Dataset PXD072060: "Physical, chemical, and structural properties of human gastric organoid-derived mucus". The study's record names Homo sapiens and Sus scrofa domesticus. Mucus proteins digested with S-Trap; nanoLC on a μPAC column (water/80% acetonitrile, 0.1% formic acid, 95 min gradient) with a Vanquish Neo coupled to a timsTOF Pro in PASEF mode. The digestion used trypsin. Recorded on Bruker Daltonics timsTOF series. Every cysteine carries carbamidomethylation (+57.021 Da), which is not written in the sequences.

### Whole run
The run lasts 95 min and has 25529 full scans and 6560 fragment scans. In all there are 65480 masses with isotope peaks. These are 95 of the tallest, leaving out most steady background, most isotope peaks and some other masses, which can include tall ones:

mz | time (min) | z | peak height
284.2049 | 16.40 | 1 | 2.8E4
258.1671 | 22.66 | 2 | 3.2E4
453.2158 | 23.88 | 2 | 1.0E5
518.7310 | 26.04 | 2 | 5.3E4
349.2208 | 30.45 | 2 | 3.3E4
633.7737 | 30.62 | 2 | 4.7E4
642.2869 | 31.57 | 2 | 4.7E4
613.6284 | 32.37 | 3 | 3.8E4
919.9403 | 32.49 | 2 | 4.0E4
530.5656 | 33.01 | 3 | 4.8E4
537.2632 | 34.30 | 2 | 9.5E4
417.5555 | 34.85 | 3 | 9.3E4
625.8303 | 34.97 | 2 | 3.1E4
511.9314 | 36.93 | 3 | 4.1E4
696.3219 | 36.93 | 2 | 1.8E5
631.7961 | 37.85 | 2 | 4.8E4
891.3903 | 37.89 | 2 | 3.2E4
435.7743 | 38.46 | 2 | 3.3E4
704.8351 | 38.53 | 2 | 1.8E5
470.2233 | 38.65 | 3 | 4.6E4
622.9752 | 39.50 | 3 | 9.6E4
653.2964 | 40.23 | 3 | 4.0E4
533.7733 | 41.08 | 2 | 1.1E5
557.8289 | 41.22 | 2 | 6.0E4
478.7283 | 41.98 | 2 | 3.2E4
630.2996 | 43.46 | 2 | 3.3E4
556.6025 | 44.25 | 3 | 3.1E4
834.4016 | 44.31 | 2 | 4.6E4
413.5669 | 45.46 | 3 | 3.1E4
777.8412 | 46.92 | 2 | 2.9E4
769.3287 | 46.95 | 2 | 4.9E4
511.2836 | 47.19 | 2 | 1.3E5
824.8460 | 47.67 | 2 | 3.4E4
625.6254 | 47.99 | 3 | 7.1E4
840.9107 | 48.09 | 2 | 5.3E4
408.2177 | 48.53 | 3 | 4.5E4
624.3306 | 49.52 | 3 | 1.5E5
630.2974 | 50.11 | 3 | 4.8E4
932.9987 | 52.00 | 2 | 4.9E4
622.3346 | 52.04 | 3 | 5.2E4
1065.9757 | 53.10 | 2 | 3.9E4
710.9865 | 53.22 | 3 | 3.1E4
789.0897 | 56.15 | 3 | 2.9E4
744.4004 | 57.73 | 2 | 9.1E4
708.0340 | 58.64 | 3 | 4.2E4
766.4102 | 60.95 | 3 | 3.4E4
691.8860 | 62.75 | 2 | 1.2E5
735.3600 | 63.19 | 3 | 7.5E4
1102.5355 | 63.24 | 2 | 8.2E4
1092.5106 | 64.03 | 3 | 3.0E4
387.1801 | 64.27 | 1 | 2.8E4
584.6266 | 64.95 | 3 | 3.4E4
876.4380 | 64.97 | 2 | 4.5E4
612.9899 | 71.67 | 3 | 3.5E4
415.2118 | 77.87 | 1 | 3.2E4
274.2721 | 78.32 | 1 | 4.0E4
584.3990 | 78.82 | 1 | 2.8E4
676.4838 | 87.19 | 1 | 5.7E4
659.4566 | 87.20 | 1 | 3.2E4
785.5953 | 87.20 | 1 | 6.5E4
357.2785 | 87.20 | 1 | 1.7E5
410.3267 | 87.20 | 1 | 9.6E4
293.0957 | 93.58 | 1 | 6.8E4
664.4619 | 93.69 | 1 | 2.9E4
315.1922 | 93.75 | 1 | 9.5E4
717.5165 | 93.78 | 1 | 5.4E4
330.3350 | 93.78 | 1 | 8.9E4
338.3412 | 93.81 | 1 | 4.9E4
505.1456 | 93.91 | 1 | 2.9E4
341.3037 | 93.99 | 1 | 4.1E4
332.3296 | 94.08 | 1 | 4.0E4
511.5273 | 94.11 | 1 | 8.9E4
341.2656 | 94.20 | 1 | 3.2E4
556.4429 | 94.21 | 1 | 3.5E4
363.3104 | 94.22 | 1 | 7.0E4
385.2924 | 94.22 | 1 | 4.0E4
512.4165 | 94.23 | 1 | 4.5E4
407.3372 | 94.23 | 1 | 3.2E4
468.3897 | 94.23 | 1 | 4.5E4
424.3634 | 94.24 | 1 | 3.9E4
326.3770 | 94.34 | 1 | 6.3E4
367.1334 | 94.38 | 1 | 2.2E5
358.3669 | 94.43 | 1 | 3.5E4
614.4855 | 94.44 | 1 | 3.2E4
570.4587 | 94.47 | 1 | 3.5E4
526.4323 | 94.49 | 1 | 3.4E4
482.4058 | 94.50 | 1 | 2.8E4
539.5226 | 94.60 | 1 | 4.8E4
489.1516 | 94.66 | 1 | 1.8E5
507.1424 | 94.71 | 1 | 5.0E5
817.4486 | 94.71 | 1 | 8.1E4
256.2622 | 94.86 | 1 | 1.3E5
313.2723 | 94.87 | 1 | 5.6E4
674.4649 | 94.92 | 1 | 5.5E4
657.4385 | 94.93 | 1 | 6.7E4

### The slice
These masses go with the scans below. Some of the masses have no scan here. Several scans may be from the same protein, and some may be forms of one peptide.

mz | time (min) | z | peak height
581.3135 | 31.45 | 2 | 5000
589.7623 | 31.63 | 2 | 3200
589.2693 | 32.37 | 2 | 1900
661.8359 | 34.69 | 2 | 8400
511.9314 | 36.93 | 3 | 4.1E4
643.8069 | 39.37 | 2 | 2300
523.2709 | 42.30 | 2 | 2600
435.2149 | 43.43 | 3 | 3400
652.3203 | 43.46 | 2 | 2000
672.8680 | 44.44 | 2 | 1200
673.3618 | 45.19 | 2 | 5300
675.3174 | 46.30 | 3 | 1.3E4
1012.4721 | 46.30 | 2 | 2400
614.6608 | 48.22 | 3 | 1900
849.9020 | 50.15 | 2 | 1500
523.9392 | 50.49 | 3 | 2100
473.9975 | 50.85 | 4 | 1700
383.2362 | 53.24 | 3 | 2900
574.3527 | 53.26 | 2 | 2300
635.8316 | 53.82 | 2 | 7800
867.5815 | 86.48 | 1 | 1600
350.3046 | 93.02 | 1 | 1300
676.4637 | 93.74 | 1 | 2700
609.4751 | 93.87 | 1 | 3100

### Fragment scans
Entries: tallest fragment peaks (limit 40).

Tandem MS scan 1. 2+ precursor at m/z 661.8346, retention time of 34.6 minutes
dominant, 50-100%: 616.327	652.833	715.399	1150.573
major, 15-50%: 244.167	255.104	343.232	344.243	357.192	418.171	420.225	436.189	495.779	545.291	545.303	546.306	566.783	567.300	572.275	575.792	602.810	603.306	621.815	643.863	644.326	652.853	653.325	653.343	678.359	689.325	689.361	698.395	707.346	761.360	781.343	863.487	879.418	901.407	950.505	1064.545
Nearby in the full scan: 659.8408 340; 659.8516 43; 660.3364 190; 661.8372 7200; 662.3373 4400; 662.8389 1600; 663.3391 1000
Peak assignments:
244.167  y(2)
343.232  y(3)
545.291  y(5)
616.327  y(6)
715.399  y(7)
1150.573  y(12)
575.792  y(12)++
707.346  b(8)
566.783  y(12)-H2O++
689.325  b(8)-H2O
652.833  precursor-H2O++
653.325  precursor-NH3++
Peptide matches:
  TASGGSFVASDVPK: 0.90
Source protein: Calcium-activated chloride channel regulator 1 (A0A8D0YMY1, Sus scrofa)

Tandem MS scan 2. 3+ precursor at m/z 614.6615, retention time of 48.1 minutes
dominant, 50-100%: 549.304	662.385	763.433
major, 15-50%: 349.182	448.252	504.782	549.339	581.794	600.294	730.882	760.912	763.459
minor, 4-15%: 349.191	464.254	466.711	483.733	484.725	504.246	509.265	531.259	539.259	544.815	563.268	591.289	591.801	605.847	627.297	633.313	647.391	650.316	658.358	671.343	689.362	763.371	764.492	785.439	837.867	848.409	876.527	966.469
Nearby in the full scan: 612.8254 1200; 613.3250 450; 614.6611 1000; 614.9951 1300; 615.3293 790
Peak assignments:
349.182  y(3)
448.252  y(4)
549.304  y(5)
662.385  y(6)
763.433  y(7)
876.527  y(8)
650.316  b(6)
966.469  b(9)
730.882  y(14)-H2O++
Peptide matches:
  YSLQASSQTLTLTVSSR: 0.90
Source protein: Calcium-activated chloride channel regulator 1 (A0A8D0YMY1, Sus scrofa)

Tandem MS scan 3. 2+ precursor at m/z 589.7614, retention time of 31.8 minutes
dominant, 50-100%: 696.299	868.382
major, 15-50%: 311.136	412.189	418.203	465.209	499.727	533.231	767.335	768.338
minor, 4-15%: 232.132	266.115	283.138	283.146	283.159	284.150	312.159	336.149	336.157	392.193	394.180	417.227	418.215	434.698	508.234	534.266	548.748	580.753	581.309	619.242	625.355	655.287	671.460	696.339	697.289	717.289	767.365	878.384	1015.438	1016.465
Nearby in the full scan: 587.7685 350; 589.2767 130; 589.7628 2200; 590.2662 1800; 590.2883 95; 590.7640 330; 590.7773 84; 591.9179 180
Peak assignments:
418.203  y(4)
533.231  y(5)
696.299  y(6)
767.335  y(7)
868.382  y(8)
434.698  y(8)++
1015.438  y(9)
508.234  y(9)++
311.136  b(2)
412.189  b(3)
394.180  b(3)-H2O
465.209  b(4)-H2O
283.146  a(2)
580.753  precursor-H2O++
336.157  int TAY
768.338  y(7) 13C
Peptide matches:
  YFTAYDAN[Deamidated]GR: 0.85
Source protein: Calcium-activated chloride channel regulator 1 (A0A8D0YMY1, Sus scrofa)

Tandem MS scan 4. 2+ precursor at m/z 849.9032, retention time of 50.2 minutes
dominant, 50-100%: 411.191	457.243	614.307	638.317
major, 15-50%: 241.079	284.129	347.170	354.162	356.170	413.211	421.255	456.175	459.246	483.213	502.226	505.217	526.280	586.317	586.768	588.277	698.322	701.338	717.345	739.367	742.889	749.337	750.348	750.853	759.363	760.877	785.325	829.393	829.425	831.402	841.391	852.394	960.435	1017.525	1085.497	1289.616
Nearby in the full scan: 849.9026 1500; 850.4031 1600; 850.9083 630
Peak assignments:
411.191  y(3)
638.317  y(6)
739.367  y(7)
1085.497  y(10)
614.307  b(5)
701.338  b(6)
829.393  b(7)
960.435  b(8)
852.394  y(8)-H2O
354.162  b(3)-H2O
483.213  b(4)-H2O
841.391  precursor-NH3++
Peptide matches:
  ELEELSQMTGGLQTY: 0.90
Source protein: Calcium-activated chloride channel regulator 1 (A0A8D0YMY1, Sus scrofa)

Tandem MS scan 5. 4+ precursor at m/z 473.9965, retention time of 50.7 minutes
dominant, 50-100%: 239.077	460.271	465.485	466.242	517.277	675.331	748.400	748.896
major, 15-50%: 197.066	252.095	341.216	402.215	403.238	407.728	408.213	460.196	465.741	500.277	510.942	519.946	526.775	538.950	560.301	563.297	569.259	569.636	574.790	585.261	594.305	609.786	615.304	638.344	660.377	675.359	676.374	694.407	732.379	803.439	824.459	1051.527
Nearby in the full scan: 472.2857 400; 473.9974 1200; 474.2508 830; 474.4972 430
Peak assignments:
560.301  y(5)
675.331  y(6)
803.439  y(7)
402.215  y(7)++
569.636  y(15)+++
748.400  b(6)
Peptide matches:
  WNPPRPDINKDDLQGK: 0.90
Source protein: Calcium-activated chloride channel regulator 1 (A0A8D0YMY1, Sus scrofa)

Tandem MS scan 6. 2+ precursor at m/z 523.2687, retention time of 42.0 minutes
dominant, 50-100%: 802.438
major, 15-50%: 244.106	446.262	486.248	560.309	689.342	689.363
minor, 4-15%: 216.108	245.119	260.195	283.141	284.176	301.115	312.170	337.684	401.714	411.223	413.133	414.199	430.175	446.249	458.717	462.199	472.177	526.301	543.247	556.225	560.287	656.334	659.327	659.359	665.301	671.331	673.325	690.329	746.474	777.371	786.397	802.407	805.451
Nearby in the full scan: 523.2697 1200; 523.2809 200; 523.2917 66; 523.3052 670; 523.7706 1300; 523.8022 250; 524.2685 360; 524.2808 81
Peak assignments:
260.195  y(2)
446.262  y(4)
560.309  y(5)
689.342  y(6)
802.438  y(7)
401.714  y(7)++
244.106  b(2)
671.331  y(6)-H2O
486.248  y(8)-NH3++
216.108  a(2)
414.199  int IENG
Peptide matches:
  GWIENGEIK: 0.98
Source protein: Calcium-activated chloride channel regulator 1 (A0A8D0YMY1, Sus scrofa)

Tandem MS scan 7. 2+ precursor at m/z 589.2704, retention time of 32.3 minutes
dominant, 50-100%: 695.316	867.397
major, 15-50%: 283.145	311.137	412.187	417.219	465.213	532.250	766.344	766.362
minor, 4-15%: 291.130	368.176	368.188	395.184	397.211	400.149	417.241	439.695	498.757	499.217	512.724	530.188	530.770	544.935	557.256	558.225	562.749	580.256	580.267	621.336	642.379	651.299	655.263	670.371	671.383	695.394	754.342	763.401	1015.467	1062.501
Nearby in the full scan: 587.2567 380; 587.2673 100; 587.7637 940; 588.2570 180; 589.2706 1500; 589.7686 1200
Compared with scan 3, this peptide measures about 0.98 Da lighter. Recurring here: scan 3's b(2) and b(3). Shifted by that mass: that scan's y(4) to 417.219, y(5) to 532.250, y(6) to 695.316, y(7) to 766.344, y(8) to 867.397.
Peak assignments:
417.219  y(4)
532.250  y(5)
695.316  y(6)
766.344  y(7)
867.397  y(8)
311.137  b(2)
412.187  b(3)
499.217  y(9)-NH3++
465.213  b(4)-H2O
283.145  a(2)
580.267  precursor-H2O++
Peptide matches:
  YFTAYDANGR: 0.99
Source protein: Calcium-activated chloride channel regulator 1 (A0A8D0YMY1, Sus scrofa)

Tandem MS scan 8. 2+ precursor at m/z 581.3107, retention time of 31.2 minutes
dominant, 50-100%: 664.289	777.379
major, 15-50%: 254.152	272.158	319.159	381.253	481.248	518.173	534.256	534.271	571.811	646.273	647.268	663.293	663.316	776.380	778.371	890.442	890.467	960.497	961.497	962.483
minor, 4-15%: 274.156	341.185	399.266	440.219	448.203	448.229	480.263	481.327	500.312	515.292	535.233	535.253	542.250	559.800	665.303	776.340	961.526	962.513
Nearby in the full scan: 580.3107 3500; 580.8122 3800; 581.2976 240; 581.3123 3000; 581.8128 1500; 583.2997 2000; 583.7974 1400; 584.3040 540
Peak assignments:
534.256  y(5)
663.293  y(6)
776.380  y(7)
960.497  y(9)
272.158  b(3)
646.273  y(6)-NH3
254.152  b(3)-H2O
571.811  precursor-H2O++
777.379  y(7) 13C
961.497  y(9) 13C
Peptide matches:
  VTALIESENGK isolated at M+1: 0.50
  VTALIESEN[Deamidated]GK: 0.30
A deamidated peptide is hard to tell from a heavier isotope of the unmodified one.
Source protein: Calcium-activated chloride channel regulator 1 (A0A8D0YMY1, Sus scrofa), if the peptide is right

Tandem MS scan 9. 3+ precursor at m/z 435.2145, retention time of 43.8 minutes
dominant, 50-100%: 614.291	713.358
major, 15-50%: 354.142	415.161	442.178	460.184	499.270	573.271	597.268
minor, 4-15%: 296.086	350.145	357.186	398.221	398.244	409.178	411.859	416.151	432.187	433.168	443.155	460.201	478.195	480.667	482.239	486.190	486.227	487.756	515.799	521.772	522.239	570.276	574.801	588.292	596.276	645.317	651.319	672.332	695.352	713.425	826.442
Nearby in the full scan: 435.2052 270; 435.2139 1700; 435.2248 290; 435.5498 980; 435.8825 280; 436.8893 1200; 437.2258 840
Peak assignments:
398.221  y(3)
499.270  y(4)
614.291  y(5)
713.358  y(6)
357.186  y(6)++
826.442  y(7)
588.292  y(10)++
478.195  b(4)
522.239  b(9)++
482.239  y(4)-NH3
596.276  y(5)-H2O
597.268  y(5)-NH3
695.352  y(6)-H2O
521.772  y(9)-H2O++
460.184  b(4)-H2O
573.271  b(5)-H2O
672.332  b(6)-H2O
354.142  int DTH
Peptide matches:
  QDSFLVDTHNK: 0.99
Source protein: Calcium-activated chloride channel regulator 1 (A0A8D0YMY1, Sus scrofa)

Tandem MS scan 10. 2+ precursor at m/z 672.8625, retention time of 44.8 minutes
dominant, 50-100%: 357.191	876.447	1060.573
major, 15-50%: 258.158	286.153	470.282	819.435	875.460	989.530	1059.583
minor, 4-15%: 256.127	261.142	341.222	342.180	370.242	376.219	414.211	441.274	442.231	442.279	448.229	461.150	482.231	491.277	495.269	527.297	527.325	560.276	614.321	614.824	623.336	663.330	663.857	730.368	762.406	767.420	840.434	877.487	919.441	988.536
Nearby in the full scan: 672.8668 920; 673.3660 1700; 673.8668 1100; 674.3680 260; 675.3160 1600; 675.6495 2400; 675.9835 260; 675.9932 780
Peak assignments:
376.219  y(3)
875.460  y(9)
988.536  y(10)
1059.583  y(11)
623.336  y(12)++
286.153  b(2)
357.191  b(3)
470.282  b(4)
527.297  b(5)
614.321  y(12)-H2O++
614.824  y(12)-NH3++
258.158  a(2)
442.279  a(4)
663.857  precursor-H2O++
Peptide matches:
  VWALGGVNTATQK: 0.90
Source protein: Calcium-activated chloride channel regulator 1 (A0A8D0YMY1, Sus scrofa)

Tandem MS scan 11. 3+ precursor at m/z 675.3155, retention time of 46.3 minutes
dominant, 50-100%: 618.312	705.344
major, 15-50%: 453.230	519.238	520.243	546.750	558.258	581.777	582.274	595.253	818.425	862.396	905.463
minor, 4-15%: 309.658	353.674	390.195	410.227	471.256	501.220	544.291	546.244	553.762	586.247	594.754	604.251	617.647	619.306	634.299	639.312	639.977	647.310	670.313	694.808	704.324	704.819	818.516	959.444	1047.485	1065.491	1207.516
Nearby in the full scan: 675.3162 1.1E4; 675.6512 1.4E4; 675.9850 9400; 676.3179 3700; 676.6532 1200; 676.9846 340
Peak assignments:
390.195  y(3)
519.238  y(4)
618.312  y(5)
309.658  y(5)++
705.344  y(6)
818.425  y(7)
905.463  y(8)
453.230  y(8)++
1065.491  y(9)
581.777  y(10)++
862.396  b(7)
959.444  b(8)
1047.485  y(9)-H2O
594.754  b(10)-H2O++
595.253  b(10)-NH3++
694.808  b(12)-H2O++
582.274  y(10)++ 13C
Peptide matches:
  IRNSFEDPCSLSVENEK: 0.99
Source protein: Mucin-5AC (MUC5AC, P98088, Homo sapiens)

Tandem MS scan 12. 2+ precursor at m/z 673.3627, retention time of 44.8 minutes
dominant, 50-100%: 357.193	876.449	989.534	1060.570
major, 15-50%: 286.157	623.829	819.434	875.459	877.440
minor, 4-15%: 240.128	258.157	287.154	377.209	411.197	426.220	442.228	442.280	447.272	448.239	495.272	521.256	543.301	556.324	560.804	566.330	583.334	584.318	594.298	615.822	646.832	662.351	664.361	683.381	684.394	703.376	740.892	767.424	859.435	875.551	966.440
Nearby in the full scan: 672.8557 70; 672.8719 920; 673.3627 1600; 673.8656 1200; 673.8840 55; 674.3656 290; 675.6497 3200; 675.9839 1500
Compared with scan 10, this peptide measures about 1.00 Da heavier. The peaks in common include scan 10's b(2) and b(3). Shifted by that mass, divided by the ion's charge: scan 10's y(3) to 377.209, y(9) to 876.449, y(10) to 989.534, y(11) to 1060.570, y(12)++ to 623.829.
Peak assignments:
377.209  y(3)
448.239  y(4)
819.434  y(8)
876.449  y(9)
989.534  y(10)
495.272  y(10)++
1060.570  y(11)
623.829  y(12)++
286.157  b(2)
357.193  b(3)
584.318  b(6)
683.381  b(7)
859.435  y(9)-NH3
258.157  a(2)
556.324  a(6)
664.361  precursor-H2O++
Peptide matches:
  VWALGGVNTATQ[Deamidated]K: 0.95
Source protein: Calcium-activated chloride channel regulator 1 (A0A8D0YMY1, Sus scrofa)

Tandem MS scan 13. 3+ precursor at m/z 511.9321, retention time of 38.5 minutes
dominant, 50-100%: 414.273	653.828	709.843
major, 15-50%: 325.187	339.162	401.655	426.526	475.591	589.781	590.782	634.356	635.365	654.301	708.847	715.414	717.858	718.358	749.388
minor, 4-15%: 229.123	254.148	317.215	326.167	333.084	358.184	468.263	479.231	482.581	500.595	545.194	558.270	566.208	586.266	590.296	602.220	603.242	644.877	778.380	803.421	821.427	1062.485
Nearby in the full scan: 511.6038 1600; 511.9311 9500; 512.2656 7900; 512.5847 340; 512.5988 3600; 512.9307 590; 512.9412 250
Peak assignments:
317.215  y(3)
414.273  y(4)
634.356  y(6)
717.858  y(13)++
479.231  b(9)++
708.847  y(13)-H2O++
718.358  y(13)++ 13C
Peptide matches:
  VEKPTCANGYPAVK: 0.90
Source protein: Mucin-5AC (MUC5AC, P98088, Homo sapiens)

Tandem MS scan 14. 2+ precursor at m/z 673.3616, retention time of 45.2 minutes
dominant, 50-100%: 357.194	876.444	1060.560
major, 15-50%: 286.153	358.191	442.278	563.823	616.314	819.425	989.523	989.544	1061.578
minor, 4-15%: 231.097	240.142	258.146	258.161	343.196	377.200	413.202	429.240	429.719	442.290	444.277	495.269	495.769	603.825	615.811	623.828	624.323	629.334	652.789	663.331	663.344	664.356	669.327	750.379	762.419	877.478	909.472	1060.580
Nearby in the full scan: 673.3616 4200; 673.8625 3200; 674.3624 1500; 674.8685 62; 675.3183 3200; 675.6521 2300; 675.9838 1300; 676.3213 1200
Same precursor as scan 12 and at about the same time. The peaks in common include scan 12's b(3), y(3), y(8), y(9), y(10), y(10)++, y(11) and y(12)++.
Peak assignments:
377.200  y(3)
663.331  y(6)
819.425  y(8)
876.444  y(9)
989.523  y(10)
495.269  y(10)++
1060.560  y(11)
623.828  y(12)++
286.153  b(2)
357.194  b(3)
258.146  y(2)-H2O
429.719  y(9)-H2O++
258.161  a(2)
664.356  precursor-H2O++
231.097  int TQ[Deamidated]
495.769  y(10)++ 13C
Peptide matches:
  VWALGGVNTATQ[Deamidated]K: 0.60
  VWALGGVN[Deamidated]TATQK: 0.35
The doubt is over which residue is modified.
Source protein: Calcium-activated chloride channel regulator 1 (A0A8D0YMY1, Sus scrofa)

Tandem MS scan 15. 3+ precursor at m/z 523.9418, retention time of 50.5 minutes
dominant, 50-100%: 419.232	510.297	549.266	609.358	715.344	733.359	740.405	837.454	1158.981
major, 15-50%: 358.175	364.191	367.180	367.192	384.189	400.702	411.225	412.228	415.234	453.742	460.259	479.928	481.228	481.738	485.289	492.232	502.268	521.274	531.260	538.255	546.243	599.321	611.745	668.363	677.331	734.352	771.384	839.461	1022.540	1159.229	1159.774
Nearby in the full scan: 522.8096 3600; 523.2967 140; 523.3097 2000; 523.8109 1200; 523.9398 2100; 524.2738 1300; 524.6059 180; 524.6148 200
Peak assignments:
411.225  y(3)
510.297  y(4)
609.358  y(5)
740.405  y(6)
837.454  y(7)
419.232  y(7)++
549.266  b(5)
733.359  b(7)
367.180  b(7)++
481.228  b(9)++
453.742  y(8)-H2O++
502.268  y(9)-H2O++
668.363  y(12)-H2O++
384.189  b(4)-H2O
531.260  b(5)-H2O
715.344  b(7)-H2O
358.175  b(7)-H2O++
521.274  a(5)
364.191  int VYT
460.259  int KFPS
Peptide matches:
  DTGKFPSPMVVYTK: 0.90
Source protein: Calcium-activated chloride channel regulator 1 (A0A8D0YMY1, Sus scrofa)

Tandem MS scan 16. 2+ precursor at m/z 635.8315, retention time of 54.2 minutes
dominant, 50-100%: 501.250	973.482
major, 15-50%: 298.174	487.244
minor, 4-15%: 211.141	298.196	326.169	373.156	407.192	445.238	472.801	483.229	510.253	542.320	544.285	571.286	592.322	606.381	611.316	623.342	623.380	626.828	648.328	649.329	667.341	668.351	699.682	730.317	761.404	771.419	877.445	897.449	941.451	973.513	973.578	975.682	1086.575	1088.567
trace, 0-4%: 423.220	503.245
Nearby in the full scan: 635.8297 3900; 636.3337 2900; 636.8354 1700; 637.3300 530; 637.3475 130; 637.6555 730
Peak assignments:
501.250  y(4)
648.328  y(5)
761.404  y(6)
973.482  y(8)
487.244  y(8)++
1086.575  y(9)
592.322  y(10)++
298.174  b(3)
510.253  b(5)
623.342  b(6)
626.828  precursor-H2O++
326.169  int IPD
Peptide matches:
  SPIPDLFPPCK: 0.99
Source protein: Calcium-activated chloride channel regulator 1 (A0A8D0YMY1, Sus scrofa)

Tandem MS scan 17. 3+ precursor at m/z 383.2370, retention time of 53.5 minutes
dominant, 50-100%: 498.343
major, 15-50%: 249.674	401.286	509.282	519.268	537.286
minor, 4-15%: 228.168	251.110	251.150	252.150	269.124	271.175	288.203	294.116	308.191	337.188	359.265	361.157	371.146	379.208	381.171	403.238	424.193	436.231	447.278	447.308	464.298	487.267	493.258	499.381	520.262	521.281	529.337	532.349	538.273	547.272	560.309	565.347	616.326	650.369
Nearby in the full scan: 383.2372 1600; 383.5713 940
Peak assignments:
288.203  y(2)
401.286  y(3)
498.343  y(4)
249.674  y(4)++
251.150  b(2)
379.208  b(3)
436.231  b(4)
537.286  b(5)
650.369  b(6)
271.175  y(2)-NH3
519.268  b(5)-H2O
509.282  a(5)
424.193  int HQGT
Peptide matches:
  IHQGTLPILR: 0.99
Source protein: Calcium-activated chloride channel regulator 1 (A0A8D0YMY1, Sus scrofa)

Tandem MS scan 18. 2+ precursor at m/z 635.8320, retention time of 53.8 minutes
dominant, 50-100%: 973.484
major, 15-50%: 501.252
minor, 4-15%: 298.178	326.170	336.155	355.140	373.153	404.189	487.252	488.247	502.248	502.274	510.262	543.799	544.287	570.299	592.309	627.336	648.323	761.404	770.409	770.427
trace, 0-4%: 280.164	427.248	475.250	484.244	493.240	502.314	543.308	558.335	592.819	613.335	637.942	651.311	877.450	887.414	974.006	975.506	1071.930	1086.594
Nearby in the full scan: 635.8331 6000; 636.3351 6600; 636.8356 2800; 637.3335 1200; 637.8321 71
Same precursor as scan 16 and at about the same time. The peaks in common include that scan's b(3), b(5), y(4), y(5), y(6), y(8), y(8)++ and y(10)++.
Peak assignments:
404.189  y(3)
501.252  y(4)
648.323  y(5)
761.404  y(6)
973.484  y(8)
487.252  y(8)++
592.309  y(10)++
298.178  b(3)
510.262  b(5)
770.409  b(7)
280.164  b(3)-H2O
326.170  int IPD
570.299  int PDLFP
Peptide matches:
  SPIPDLFPPCK: 0.99
Source protein: Calcium-activated chloride channel regulator 1 (A0A8D0YMY1, Sus scrofa)

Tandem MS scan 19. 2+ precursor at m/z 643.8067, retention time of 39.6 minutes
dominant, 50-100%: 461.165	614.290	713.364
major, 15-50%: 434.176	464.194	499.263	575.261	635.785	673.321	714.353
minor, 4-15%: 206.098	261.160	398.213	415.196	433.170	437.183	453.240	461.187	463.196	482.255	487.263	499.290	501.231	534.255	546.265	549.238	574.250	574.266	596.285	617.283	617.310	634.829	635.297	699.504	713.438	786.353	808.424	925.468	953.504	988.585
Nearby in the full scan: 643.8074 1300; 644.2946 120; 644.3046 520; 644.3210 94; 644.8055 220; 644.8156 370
Relative to scan 9, this peptide measures about 17.02 Da lighter. The peaks in common include scan 9's y(3), y(4), y(5) and y(6). Shifted by that mass: that scan's b(4) to 461.165.
Peak assignments:
261.160  y(2)
398.213  y(3)
499.263  y(4)
614.290  y(5)
713.364  y(6)
487.263  y(8)++
461.165  b(4)
574.250  b(5)
673.321  b(6)
596.285  y(5)-H2O
808.424  y(7)-H2O
433.170  a(4)
635.297  precursor-NH3++
Peptide matches:
  [Gln->pyro-Glu]-QDSFLVDTHNK: 0.99
Source protein: Calcium-activated chloride channel regulator 1 (A0A8D0YMY1, Sus scrofa)

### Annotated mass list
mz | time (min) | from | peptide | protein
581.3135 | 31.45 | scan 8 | VTALIESENGK isolated at M+1 (uncertain) | Calcium-activated chloride channel regulator 1 (A0A8D0YMY1), if the peptide is right
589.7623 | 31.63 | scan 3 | YFTAYDAN[Deamidated]GR | Calcium-activated chloride channel regulator 1 (A0A8D0YMY1)
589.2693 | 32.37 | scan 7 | YFTAYDANGR | Calcium-activated chloride channel regulator 1 (A0A8D0YMY1)
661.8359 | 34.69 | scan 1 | TASGGSFVASDVPK | Calcium-activated chloride channel regulator 1 (A0A8D0YMY1)
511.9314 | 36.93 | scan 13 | VEKPTCANGYPAVK | MUC5AC
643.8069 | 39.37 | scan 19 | [Gln->pyro-Glu]-QDSFLVDTHNK | Calcium-activated chloride channel regulator 1 (A0A8D0YMY1)
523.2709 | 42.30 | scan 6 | GWIENGEIK | Calcium-activated chloride channel regulator 1 (A0A8D0YMY1)
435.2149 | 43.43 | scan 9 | QDSFLVDTHNK | Calcium-activated chloride channel regulator 1 (A0A8D0YMY1)
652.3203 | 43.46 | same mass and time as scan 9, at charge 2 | QDSFLVDTHNK | Calcium-activated chloride channel regulator 1 (A0A8D0YMY1)
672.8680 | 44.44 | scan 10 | VWALGGVNTATQK | Calcium-activated chloride channel regulator 1 (A0A8D0YMY1)
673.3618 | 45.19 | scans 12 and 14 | VWALGGVNTATQ[Deamidated]K | Calcium-activated chloride channel regulator 1 (A0A8D0YMY1)
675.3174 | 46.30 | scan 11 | IRNSFEDPCSLSVENEK | MUC5AC
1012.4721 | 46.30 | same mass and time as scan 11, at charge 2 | IRNSFEDPCSLSVENEK | MUC5AC
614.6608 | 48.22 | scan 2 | YSLQASSQTLTLTVSSR | Calcium-activated chloride channel regulator 1 (A0A8D0YMY1)
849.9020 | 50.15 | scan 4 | ELEELSQMTGGLQTY | Calcium-activated chloride channel regulator 1 (A0A8D0YMY1)
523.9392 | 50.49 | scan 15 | DTGKFPSPMVVYTK | Calcium-activated chloride channel regulator 1 (A0A8D0YMY1)
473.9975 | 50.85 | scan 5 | WNPPRPDINKDDLQGK | Calcium-activated chloride channel regulator 1 (A0A8D0YMY1)
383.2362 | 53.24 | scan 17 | IHQGTLPILR | Calcium-activated chloride channel regulator 1 (A0A8D0YMY1)
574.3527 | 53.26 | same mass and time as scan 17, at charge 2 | IHQGTLPILR | Calcium-activated chloride channel regulator 1 (A0A8D0YMY1)
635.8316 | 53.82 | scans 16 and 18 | SPIPDLFPPCK | Calcium-activated chloride channel regulator 1 (A0A8D0YMY1)
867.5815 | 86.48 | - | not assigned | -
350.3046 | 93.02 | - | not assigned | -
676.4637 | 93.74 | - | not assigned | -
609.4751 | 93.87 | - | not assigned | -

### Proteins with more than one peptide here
- Scans 1, 2, 3, 4, 5, 6, 7, 9, 10, 12, 14, 15, 16, 17, 18 and 19: 11 peptides of Calcium-activated chloride channel regulator 1 (A0A8D0YMY1, Sus scrofa). These scans cover residues 444-458, 539-549, 566-582, 600-623, 661-670, 675-687, 700-724 and 731-755 of its 915 residues. Scan 8 may belong here too.
- Scans 11 and 13: 2 peptides of Mucin-5AC (MUC5AC, P98088, Homo sapiens). These scans cover residues 609-625 and 4891-4904 of its 5654 residues.